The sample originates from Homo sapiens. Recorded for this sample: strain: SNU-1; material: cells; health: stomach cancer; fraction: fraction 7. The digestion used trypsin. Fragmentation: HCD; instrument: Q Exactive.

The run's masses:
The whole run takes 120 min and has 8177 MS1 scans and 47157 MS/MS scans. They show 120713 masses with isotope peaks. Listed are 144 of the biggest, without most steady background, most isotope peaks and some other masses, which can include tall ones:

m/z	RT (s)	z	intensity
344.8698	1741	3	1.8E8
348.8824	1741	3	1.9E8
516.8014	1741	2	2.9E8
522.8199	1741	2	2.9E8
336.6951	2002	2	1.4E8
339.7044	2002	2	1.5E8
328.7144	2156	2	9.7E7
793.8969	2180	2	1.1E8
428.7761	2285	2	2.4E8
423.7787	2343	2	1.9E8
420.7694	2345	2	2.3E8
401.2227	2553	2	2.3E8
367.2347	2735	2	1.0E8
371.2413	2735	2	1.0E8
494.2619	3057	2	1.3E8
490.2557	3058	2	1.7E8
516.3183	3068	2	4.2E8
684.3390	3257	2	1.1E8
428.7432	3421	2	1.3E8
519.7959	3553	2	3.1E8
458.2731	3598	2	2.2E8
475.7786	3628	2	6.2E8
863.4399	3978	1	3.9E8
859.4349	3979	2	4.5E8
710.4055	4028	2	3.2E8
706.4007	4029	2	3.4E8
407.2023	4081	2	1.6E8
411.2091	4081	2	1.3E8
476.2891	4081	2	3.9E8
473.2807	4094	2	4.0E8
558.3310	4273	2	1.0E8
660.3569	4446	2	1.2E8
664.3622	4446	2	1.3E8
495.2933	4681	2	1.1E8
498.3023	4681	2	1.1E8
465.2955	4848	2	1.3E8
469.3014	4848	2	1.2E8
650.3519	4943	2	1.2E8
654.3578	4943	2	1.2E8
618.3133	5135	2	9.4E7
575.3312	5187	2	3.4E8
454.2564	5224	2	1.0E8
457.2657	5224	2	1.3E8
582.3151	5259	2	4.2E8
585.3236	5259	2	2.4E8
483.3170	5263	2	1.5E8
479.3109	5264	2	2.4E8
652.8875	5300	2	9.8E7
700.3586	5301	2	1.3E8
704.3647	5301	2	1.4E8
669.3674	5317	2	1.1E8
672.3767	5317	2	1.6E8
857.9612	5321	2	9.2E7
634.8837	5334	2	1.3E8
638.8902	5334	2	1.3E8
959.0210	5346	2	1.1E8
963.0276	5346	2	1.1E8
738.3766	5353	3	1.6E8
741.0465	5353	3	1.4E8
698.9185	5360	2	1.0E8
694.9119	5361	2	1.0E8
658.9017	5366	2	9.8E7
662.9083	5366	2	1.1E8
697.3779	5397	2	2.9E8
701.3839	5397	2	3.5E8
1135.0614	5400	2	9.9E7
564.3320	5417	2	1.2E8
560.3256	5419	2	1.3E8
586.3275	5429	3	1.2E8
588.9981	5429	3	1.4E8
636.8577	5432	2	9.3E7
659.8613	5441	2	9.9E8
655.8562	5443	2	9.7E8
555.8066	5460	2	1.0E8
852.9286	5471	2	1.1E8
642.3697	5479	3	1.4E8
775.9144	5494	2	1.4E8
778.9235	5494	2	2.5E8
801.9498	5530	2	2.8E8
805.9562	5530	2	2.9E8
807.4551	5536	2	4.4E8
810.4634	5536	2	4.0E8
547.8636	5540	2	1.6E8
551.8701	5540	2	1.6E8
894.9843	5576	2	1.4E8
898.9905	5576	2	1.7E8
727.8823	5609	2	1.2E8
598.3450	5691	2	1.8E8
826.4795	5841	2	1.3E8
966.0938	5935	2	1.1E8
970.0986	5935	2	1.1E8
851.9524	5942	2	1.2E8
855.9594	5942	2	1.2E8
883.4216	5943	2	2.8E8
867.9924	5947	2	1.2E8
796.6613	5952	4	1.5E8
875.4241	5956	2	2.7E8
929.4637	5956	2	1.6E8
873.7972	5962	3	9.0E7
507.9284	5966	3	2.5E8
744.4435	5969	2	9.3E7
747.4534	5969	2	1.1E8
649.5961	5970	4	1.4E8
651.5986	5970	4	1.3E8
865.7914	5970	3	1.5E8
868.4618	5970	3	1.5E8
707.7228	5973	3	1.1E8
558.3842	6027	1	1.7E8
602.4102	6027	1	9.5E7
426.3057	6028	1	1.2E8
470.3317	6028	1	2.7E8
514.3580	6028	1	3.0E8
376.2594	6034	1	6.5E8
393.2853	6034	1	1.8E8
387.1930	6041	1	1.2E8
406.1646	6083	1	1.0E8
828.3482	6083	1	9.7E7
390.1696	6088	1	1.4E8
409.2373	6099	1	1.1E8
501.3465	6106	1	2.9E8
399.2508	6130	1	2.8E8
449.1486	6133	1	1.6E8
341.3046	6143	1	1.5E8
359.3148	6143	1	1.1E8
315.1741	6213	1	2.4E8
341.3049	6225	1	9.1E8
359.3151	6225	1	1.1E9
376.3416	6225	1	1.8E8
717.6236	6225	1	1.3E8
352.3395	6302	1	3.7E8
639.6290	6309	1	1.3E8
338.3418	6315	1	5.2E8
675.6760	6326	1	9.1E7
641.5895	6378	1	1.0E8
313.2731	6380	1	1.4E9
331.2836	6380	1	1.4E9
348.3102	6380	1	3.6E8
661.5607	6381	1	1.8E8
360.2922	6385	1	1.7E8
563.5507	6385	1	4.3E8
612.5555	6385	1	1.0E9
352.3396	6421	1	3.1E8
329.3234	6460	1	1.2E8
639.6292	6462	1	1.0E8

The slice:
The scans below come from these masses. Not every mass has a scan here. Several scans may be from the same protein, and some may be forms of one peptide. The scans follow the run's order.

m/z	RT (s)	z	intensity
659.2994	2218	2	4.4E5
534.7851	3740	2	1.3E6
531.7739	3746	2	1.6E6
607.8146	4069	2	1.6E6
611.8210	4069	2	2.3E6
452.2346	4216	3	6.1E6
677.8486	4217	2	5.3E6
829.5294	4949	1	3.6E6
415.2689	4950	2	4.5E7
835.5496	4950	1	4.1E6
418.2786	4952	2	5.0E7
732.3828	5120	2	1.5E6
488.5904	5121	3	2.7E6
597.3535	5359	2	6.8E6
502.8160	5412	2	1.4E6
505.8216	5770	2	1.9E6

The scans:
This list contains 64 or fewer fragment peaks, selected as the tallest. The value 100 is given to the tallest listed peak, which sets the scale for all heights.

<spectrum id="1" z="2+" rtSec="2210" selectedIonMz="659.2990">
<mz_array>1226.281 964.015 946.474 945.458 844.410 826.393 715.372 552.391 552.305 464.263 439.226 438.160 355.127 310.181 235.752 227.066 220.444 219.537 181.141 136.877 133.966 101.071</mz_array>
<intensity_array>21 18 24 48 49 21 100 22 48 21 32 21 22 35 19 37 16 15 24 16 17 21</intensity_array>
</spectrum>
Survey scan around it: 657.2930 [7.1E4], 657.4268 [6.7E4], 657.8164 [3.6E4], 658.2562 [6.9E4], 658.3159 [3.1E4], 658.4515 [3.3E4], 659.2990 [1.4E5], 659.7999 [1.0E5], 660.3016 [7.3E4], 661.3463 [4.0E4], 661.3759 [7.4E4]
Call: EDQTEYLEER(+6.02)
Confidence: almost certain
Other possibilities: -
Protein: Heat shock protein HSP 90-beta (HSP90AB1, P08238) (or a close relative)
Ions assigned:
- 101.071: Imm-Q
- 181.141: y1
- 227.066: b2-H2O
- 310.181: y2
- 355.127: b3-H2O
- 439.226: y3
- 552.305: y4
- 715.372: y5
- 826.393: y6-H2O
- 844.410: y6
- 945.458: y7

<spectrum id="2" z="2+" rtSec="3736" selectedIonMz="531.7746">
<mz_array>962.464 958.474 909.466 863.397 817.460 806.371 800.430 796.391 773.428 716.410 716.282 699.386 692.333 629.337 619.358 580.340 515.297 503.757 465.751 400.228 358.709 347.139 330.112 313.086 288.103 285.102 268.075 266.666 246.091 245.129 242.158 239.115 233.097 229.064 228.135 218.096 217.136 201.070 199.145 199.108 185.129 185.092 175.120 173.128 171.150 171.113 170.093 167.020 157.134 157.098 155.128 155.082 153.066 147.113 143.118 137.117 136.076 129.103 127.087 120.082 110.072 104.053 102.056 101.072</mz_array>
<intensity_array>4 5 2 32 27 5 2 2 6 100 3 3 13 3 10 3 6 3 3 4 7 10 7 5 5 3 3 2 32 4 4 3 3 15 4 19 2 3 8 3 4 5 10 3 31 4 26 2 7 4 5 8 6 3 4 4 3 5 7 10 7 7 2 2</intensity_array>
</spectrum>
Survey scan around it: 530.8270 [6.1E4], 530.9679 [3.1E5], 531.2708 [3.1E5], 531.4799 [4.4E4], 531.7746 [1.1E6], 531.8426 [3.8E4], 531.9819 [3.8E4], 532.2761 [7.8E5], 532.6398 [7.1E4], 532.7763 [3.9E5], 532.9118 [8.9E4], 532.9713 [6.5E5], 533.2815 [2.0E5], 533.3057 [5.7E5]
Call: NMTPSPFLR
Confidence: almost certain
Other possibilities: -
Protein: Small ribosomal subunit protein mS25 (MRPS25, P82663)
Ions assigned:
- 104.053: Imm-M
- 120.082: Imm-F
- 157.098: internal PS-CO
- 171.113: internal TP-CO
- 175.120: y1
- 185.092: internal PS
- 199.108: internal TP
- 217.136: internal PF-CO
- 218.096: a2
- 229.064: b2-NH3
- 233.097: internal MT
- 245.129: internal PF
- 246.091: b2
- 266.666: y4^2+
- 330.112: b3-NH3
- 347.139: b3
- 358.709: y6^2+
- 400.228: y7-H2O^2+
- 465.751: y8-H2O^2+
- 515.297: y4-NH3
- 619.358: y5
- 699.386: y6-NH3
- 716.410: y6
- 800.430: y7-NH3
- 817.460: y7

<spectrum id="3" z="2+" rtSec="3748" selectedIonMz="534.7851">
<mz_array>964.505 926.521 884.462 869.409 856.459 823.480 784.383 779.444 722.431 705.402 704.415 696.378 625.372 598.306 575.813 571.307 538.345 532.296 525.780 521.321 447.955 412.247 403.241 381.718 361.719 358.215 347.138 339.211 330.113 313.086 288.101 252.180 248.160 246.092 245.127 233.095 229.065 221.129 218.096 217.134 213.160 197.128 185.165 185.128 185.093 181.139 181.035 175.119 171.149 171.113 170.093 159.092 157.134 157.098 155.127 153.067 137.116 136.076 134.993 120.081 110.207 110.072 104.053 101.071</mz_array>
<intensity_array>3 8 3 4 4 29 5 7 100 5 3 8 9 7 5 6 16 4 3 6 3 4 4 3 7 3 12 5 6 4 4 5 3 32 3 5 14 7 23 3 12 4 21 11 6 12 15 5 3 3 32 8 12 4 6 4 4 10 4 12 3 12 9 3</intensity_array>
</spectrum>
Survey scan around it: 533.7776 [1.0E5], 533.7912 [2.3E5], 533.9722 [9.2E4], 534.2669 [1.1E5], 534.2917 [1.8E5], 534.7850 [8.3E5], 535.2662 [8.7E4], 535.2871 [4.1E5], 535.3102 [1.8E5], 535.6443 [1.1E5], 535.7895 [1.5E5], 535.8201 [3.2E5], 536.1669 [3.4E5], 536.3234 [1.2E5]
Against scan 2, this peptide measures about 6.02 Da heavier. Shared peaks include scan 2's b2 and b3. Shifted by that mass, divided by the ion's charge: that scan's y1 to 181.139, y5 to 625.372, y6 to 722.431, y6^2+ to 361.719, y7 to 823.480.
Call: NMTPSPFLR(+6.02)
Confidence: almost certain
Other possibilities: -
Protein: Small ribosomal subunit protein mS25 (MRPS25, P82663)
Ions assigned:
- 104.053: Imm-M
- 120.081: Imm-F
- 157.098: internal PS-CO
- 181.139: y1
- 185.093: internal PS
- 217.134: internal PF-CO
- 218.096: a2
- 229.065: b2-NH3
- 233.095: internal MT
- 245.127: internal PF
- 246.092: b2
- 330.113: b3-NH3
- 347.138: b3
- 358.215: internal PFL
- 361.719: y6^2+
- 403.241: y7-H2O^2+
- 412.247: y7^2+
- 521.321: y4-NH3
- 525.780: prec-H2O^2+
- 538.345: y4
- 625.372: y5
- 704.415: y6-H2O
- 705.402: y6-NH3
- 722.431: y6
- 823.480: y7

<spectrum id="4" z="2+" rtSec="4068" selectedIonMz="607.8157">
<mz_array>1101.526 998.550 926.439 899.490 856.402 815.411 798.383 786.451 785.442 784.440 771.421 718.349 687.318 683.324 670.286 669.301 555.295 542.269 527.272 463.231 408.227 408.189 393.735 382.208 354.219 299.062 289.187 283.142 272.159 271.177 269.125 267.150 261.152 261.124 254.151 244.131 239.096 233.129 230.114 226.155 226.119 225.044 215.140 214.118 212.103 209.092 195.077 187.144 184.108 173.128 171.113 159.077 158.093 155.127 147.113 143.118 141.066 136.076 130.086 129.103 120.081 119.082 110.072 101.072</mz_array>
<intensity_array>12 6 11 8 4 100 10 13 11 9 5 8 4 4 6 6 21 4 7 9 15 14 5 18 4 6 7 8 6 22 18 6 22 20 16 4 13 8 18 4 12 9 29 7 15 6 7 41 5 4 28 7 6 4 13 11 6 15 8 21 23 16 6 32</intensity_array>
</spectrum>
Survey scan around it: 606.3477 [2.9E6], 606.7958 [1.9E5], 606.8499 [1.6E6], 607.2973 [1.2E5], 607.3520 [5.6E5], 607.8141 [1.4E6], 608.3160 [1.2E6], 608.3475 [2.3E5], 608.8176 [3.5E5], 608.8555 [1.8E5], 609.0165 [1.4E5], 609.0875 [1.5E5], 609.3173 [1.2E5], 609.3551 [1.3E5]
Call: LGTQPYFFNK
Confidence: almost certain
Other possibilities: -
Protein: Metaxin-2 (MTX2, O75431)
Ions assigned:
- 101.072: Imm-Q
- 120.081: Imm-F
- 129.103: y1-H2O
- 130.086: y1-NH3
- 136.076: Imm-Y
- 141.066: internal GT-H2O
- 143.118: a2
- 147.113: y1
- 159.077: internal GT
- 171.113: b2
- 212.103: internal TQ-H2O
- 226.119: internal QP
- 230.114: internal TQ
- 233.129: internal PY-CO
- 244.131: y2-NH3
- 254.151: b3-H2O
- 261.124: internal PY
- 261.152: y2
- 272.159: b3
- 382.208: b4-H2O
- 408.189: internal PYF
- 408.227: y3
- 542.269: y9-H2O^2+
- 555.295: y4
- 669.301: internal PYFFN
- 718.349: y5
- 798.383: y6-NH3
- 815.411: y6
- 926.439: y7-NH3
- 1101.526: y9

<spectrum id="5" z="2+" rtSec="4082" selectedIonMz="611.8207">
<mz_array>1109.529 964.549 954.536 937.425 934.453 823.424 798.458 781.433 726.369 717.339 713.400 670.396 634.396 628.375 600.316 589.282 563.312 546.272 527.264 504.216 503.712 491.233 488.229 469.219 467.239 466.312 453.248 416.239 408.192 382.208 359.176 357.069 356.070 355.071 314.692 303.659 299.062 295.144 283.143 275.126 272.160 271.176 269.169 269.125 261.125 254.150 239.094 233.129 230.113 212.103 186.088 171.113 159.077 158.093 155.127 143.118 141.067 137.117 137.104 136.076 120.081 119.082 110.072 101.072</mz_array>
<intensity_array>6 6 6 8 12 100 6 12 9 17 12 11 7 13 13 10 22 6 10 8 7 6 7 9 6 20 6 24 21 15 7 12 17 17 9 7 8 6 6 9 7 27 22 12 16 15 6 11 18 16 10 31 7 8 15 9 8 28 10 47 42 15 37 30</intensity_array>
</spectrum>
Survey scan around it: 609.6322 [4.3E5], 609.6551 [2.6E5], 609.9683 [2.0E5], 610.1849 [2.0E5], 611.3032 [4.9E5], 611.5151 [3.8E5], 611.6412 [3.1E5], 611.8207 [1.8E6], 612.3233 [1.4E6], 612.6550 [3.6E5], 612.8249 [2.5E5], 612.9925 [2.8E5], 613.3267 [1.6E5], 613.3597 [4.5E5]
Relative to scan 4, this peptide measures about 8.01 Da heavier. Recurring here: scan 4's b2 and b3. Moved by the same mass: that scan's y1 to 155.127, y2 to 269.169, y3 to 416.239, y4 to 563.312, y5 to 726.369.
Call: LGTQPYFFNK(+8.01)
Confidence: almost certain
Other possibilities: -
Protein: Metaxin-2 (MTX2, O75431)
Ions assigned:
- 101.072: Imm-Q
- 120.081: Imm-F
- 136.076: Imm-Y
- 137.117: y1-H2O
- 143.118: a2
- 155.127: y1
- 171.113: b2
- 254.150: b3-H2O
- 269.169: y2
- 272.160: b3
- 382.208: b4-H2O
- 408.192: internal PYF
- 416.239: y3
- 546.272: y4-NH3
- 563.312: y4
- 726.369: y5
- 823.424: y6
- 934.453: y7-NH3

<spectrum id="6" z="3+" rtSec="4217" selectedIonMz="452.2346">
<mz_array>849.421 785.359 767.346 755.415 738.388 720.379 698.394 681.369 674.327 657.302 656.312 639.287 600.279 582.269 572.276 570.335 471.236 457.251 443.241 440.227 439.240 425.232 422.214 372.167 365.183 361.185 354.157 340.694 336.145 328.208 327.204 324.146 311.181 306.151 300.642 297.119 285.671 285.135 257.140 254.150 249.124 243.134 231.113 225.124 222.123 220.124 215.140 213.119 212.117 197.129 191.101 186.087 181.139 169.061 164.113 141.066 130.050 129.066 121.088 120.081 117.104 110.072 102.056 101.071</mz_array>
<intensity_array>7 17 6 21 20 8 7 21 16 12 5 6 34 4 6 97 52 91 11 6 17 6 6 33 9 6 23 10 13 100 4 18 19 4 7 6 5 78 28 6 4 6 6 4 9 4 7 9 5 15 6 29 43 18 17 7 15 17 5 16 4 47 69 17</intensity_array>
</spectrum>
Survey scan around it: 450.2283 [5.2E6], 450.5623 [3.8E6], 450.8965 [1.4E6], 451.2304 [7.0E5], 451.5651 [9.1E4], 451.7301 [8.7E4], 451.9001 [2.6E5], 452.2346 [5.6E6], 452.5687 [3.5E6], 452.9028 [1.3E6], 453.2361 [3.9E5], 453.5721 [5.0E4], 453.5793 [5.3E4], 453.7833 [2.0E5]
Call: HFSVEGQLEFR(+6.02)
Confidence: almost certain
Other possibilities: -
Protein: Heat shock protein HSP 90-beta (HSP90AB1, P08238) (or a close relative)
Ions assigned:
- 101.071: Imm-Q
- 102.056: Imm-E
- 110.072: Imm-H
- 120.081: Imm-F
- 164.113: y1-NH3
- 181.139: y1
- 186.087: internal GQ
- 215.140: internal LE-CO
- 220.124: y3-H2O^2+
- 225.124: internal LE-H2O
- 243.134: internal LE
- 257.140: a2
- 285.135: b2
- 285.671: y4^2+
- 300.642: b5^2+
- 311.181: y2-NH3
- 328.208: y2
- 340.694: y5-H2O^2+
- 354.157: b3-H2O
- 372.167: b3
- 439.240: y3-H2O
- 440.227: y3-NH3
- 443.241: a4
- 457.251: y3
- 471.236: b4
- 570.335: y4
- 582.269: b5-H2O
- 600.279: b5
- 639.287: b6-H2O
- 657.302: b6
- 681.369: y5-NH3
- 698.394: y5
- 738.388: y6-NH3
- 755.415: y6
- 767.346: b7-H2O
- 785.359: b7

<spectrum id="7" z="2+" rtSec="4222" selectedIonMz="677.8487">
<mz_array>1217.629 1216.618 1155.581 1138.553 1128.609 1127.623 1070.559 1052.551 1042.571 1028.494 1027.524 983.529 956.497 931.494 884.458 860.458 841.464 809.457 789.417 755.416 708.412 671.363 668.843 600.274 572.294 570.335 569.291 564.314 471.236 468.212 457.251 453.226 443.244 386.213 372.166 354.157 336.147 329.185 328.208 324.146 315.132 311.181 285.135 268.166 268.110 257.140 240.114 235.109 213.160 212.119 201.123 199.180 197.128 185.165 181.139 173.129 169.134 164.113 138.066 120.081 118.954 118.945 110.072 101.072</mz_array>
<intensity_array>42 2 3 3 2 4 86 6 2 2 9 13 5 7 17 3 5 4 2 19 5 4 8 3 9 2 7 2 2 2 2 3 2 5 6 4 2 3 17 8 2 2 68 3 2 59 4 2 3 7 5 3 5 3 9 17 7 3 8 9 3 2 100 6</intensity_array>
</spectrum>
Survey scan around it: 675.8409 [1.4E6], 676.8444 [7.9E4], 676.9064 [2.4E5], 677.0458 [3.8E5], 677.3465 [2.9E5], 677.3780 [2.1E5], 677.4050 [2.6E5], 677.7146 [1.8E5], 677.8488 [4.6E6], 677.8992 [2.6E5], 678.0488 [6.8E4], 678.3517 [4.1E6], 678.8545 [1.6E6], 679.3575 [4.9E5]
Same neutral mass as scan 6, at another charge and at about the same time. The peaks in common include scan 6's b3, b4, b5, y1, y2, y3, y4 and y6.
Call: HFSVEGQLEFR(+6.02)
Confidence: almost certain
Other possibilities: -
Protein: Heat shock protein HSP 90-beta (HSP90AB1, P08238) (or a close relative)
Ions assigned:
- 101.072: Imm-Q
- 110.072: Imm-H
- 120.081: Imm-F
- 164.113: y1-NH3
- 181.139: y1
- 235.109: internal FS
- 257.140: a2
- 285.135: b2
- 311.181: y2-NH3
- 315.132: internal EGQ
- 328.208: y2
- 354.157: b3-H2O
- 372.166: b3
- 443.244: a4
- 453.226: b4-H2O
- 457.251: y3
- 471.236: b4
- 570.335: y4
- 600.274: b5
- 668.843: prec-H2O^2+
- 755.416: y6
- 884.458: y7
- 983.529: y8
- 1052.551: y9-H2O
- 1070.559: y9
- 1217.629: y10

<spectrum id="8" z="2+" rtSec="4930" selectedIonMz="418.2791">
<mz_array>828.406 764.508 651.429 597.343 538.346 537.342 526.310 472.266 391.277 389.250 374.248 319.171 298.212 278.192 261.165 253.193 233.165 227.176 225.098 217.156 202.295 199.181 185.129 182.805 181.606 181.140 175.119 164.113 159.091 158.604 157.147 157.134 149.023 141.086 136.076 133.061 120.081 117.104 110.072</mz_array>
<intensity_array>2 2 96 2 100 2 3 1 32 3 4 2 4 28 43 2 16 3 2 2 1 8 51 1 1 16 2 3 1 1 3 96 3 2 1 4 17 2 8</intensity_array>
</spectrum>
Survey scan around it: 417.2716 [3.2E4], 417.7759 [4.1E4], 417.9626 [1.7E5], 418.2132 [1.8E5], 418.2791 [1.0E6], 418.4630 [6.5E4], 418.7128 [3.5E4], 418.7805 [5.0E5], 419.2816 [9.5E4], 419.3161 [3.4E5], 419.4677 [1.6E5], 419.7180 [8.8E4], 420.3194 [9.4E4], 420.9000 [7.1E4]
Call: ALLFIPR(+6.02)
Confidence: almost certain
Other possibilities: -
Protein: Heat shock protein HSP 90-beta (HSP90AB1, P08238) (or a close relative)
Ions assigned:
- 120.081: Imm-F
- 157.134: a2
- 164.113: y1-NH3
- 181.140: y1
- 185.129: b2
- 199.181: internal LL-CO
- 227.176: internal LL
- 261.165: y2-NH3
- 278.192: y2
- 298.212: b3
- 374.248: y3-NH3
- 391.277: y3
- 538.346: y4
- 651.429: y5
- 764.508: y6

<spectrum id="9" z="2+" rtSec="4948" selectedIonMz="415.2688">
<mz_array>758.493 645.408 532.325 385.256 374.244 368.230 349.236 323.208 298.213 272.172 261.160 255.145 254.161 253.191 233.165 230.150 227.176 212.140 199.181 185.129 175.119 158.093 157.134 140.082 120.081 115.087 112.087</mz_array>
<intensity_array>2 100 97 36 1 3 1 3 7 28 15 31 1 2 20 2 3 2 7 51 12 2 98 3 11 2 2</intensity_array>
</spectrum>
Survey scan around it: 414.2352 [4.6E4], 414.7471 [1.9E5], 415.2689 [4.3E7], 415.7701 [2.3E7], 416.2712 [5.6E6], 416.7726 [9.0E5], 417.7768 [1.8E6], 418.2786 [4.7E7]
Against scan 8, this peptide measures about 6.02 Da lighter. Recurring here: that scan's b2 and b3. Shifted by that mass: scan 8's y1 to 175.119, y2 to 272.172, y3 to 385.256, y4 to 532.325, y5 to 645.408.
Call: ALLFIPR
Confidence: highly likely
Other possibilities: -
Protein: Heat shock protein HSP 90-beta (HSP90AB1, P08238) (or a close relative)
Ions assigned:
- 112.087: Imm-R-NH3
- 120.081: Imm-F
- 157.134: a2
- 158.093: y1-NH3
- 175.119: y1
- 185.129: b2
- 199.181: internal LL-CO
- 227.176: internal LL
- 233.165: internal LF-CO
- 254.161: y2-H2O
- 255.145: y2-NH3
- 261.160: internal LF
- 272.172: y2
- 298.213: b3
- 323.208: y5^2+
- 368.230: y3-NH3
- 374.244: internal LLF
- 385.256: y3
- 532.325: y4
- 645.408: y5
- 758.493: y6

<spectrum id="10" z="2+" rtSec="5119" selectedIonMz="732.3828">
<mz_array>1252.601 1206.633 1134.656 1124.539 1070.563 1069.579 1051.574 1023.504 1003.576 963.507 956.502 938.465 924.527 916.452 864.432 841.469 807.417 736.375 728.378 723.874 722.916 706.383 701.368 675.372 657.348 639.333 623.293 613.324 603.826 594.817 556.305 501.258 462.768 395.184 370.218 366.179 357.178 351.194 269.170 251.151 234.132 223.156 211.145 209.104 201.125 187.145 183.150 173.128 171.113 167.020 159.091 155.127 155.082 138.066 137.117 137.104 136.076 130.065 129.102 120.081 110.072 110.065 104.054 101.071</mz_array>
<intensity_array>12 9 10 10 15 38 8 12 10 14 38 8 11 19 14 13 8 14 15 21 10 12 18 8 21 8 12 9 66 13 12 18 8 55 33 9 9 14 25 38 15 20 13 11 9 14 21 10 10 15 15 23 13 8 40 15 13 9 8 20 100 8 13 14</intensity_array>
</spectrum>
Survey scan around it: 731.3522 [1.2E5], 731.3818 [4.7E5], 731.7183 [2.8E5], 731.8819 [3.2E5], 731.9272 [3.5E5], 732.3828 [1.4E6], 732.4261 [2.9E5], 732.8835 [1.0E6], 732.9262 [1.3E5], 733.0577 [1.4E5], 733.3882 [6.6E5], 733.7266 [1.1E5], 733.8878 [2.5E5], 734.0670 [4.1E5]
Call: WAHLDIAGVMTNK(+8.01)
Confidence: almost certain
Other possibilities: -
Protein: Cytosol aminopeptidase (LAP3, P28838)
Ions assigned:
- 104.054: Imm-M
- 110.072: Imm-H
- 137.117: y1-H2O
- 155.127: y1
- 159.091: Imm-W
- 209.104: internal AH
- 223.156: internal HL-CO
- 251.151: internal HL
- 269.170: y2
- 357.178: internal DIAG
- 366.179: internal HLD
- 370.218: y3
- 395.184: b3
- 501.258: y4
- 594.817: y11-H2O^2+
- 603.826: y11^2+
- 623.293: b5
- 639.333: y12^2+
- 657.348: y6
- 723.874: prec-NH3^2+
- 728.378: y7
- 736.375: b6
- 807.417: b7
- 841.469: y8
- 864.432: b8
- 956.502: y9
- 963.507: b9
- 1051.574: y10-H2O
- 1069.579: y10
- 1206.633: y11

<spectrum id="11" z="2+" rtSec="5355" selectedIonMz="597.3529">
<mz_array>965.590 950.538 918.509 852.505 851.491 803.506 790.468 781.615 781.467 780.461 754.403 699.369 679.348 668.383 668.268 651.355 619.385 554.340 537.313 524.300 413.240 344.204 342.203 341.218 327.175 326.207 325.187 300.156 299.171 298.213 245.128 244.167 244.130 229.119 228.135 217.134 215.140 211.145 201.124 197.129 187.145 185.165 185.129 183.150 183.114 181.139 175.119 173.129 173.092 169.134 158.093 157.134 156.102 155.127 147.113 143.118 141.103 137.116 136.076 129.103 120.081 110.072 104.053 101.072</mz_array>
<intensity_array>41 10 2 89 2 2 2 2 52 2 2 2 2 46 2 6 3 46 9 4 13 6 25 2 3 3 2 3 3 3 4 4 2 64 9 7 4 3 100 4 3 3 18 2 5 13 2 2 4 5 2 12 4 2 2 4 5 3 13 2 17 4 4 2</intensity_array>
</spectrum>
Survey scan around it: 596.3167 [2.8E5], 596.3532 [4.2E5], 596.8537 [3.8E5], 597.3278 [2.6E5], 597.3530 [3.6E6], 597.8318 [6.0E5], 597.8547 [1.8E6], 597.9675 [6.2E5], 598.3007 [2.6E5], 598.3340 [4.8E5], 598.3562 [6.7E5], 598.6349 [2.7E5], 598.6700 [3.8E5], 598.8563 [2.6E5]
Call: DIIALNPLYR(+6.02)
Confidence: almost certain
Other possibilities: -
Protein: Lon protease homolog, mitochondrial (LONP1, P36776)
Ions assigned:
- 136.076: Imm-Y
- 157.134: internal IA-CO
- 181.139: y1
- 183.150: internal PL-CO
- 185.129: internal IA
- 201.124: a2
- 211.145: internal PL
- 228.135: internal LN
- 229.119: b2
- 298.213: internal IIA
- 299.171: internal ALN
- 325.187: internal LNP
- 327.175: y2-NH3
- 342.203: b3
- 344.204: y2
- 413.240: b4
- 537.313: y4-NH3
- 554.340: y4
- 651.355: y5-NH3
- 668.383: y5
- 781.467: y6
- 852.505: y7
- 965.590: y8

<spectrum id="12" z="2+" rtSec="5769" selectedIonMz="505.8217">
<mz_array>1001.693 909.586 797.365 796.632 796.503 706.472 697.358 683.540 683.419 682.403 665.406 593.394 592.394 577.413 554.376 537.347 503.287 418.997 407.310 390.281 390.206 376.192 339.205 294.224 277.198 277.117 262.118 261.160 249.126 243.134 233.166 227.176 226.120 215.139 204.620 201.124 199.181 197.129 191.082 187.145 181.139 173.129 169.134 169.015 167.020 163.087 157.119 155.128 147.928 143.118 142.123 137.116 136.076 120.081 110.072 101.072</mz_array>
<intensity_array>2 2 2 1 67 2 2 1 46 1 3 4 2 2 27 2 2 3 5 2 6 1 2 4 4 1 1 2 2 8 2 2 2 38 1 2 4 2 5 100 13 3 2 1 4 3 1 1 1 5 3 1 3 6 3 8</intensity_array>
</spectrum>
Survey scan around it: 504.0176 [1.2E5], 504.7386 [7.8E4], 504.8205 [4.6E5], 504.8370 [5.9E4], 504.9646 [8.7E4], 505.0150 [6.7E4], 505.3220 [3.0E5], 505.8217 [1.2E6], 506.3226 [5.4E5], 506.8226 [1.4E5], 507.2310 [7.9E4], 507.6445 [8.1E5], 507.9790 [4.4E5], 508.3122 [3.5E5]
Call: TLIEFLLR(+6.02)
Confidence: almost certain
Other possibilities: -
Protein: Cytosol aminopeptidase (LAP3, P28838)
Ions assigned:
- 120.081: Imm-F
- 181.139: y1
- 187.145: a2
- 197.129: b2-H2O
- 199.181: internal LI-CO
- 215.139: b2
- 227.176: internal LI
- 233.166: internal FL-CO
- 243.134: internal IE
- 249.126: internal EF-CO
- 261.160: internal FL
- 277.117: internal EF
- 277.198: y2-NH3
- 294.224: y2
- 390.206: internal IEF
- 390.281: y3-NH3
- 407.310: y3
- 503.287: internal LIEF
- 537.347: y4-NH3
- 554.376: y4
- 665.406: y5-H2O
- 683.419: y5
- 796.503: y6
- 909.586: y7

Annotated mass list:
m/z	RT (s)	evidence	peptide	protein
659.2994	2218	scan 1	EDQTEYLEER(+6.02)	HSP90AB1 (or a close relative)
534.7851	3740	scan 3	NMTPSPFLR(+6.02)	MRPS25
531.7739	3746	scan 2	NMTPSPFLR	MRPS25
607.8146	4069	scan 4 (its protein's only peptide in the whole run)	LGTQPYFFNK	MTX2 (rests on one peptide)
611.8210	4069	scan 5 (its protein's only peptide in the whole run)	LGTQPYFFNK(+8.01)	MTX2 (rests on one peptide)
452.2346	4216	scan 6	HFSVEGQLEFR(+6.02)	HSP90AB1 (or a close relative)
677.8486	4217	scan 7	HFSVEGQLEFR(+6.02)	HSP90AB1 (or a close relative)
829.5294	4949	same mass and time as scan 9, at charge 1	ALLFIPR	HSP90AB1 (or a close relative)
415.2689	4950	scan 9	ALLFIPR	HSP90AB1 (or a close relative)
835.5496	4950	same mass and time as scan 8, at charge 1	ALLFIPR(+6.02)	HSP90AB1 (or a close relative)
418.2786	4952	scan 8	ALLFIPR(+6.02)	HSP90AB1 (or a close relative)
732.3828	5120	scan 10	WAHLDIAGVMTNK(+8.01)	LAP3
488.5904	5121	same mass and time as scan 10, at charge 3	WAHLDIAGVMTNK(+8.01)	LAP3
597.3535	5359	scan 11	DIIALNPLYR(+6.02)	LONP1
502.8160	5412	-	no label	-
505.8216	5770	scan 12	TLIEFLLR(+6.02)	LAP3

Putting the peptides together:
- Scans 1, 6, 7, 8 and 9: 3 peptides of Heat shock protein HSP 90-beta (HSP90AB1, P08238). These scans cover residues 187-196 and 320-337 of its 724 residues. Each could also come from a close relative.
- Scans 10 and 12: 2 peptides of Cytosol aminopeptidase (LAP3, P28838). These scans cover residues 477-489 and 506-513 of its 519 residues.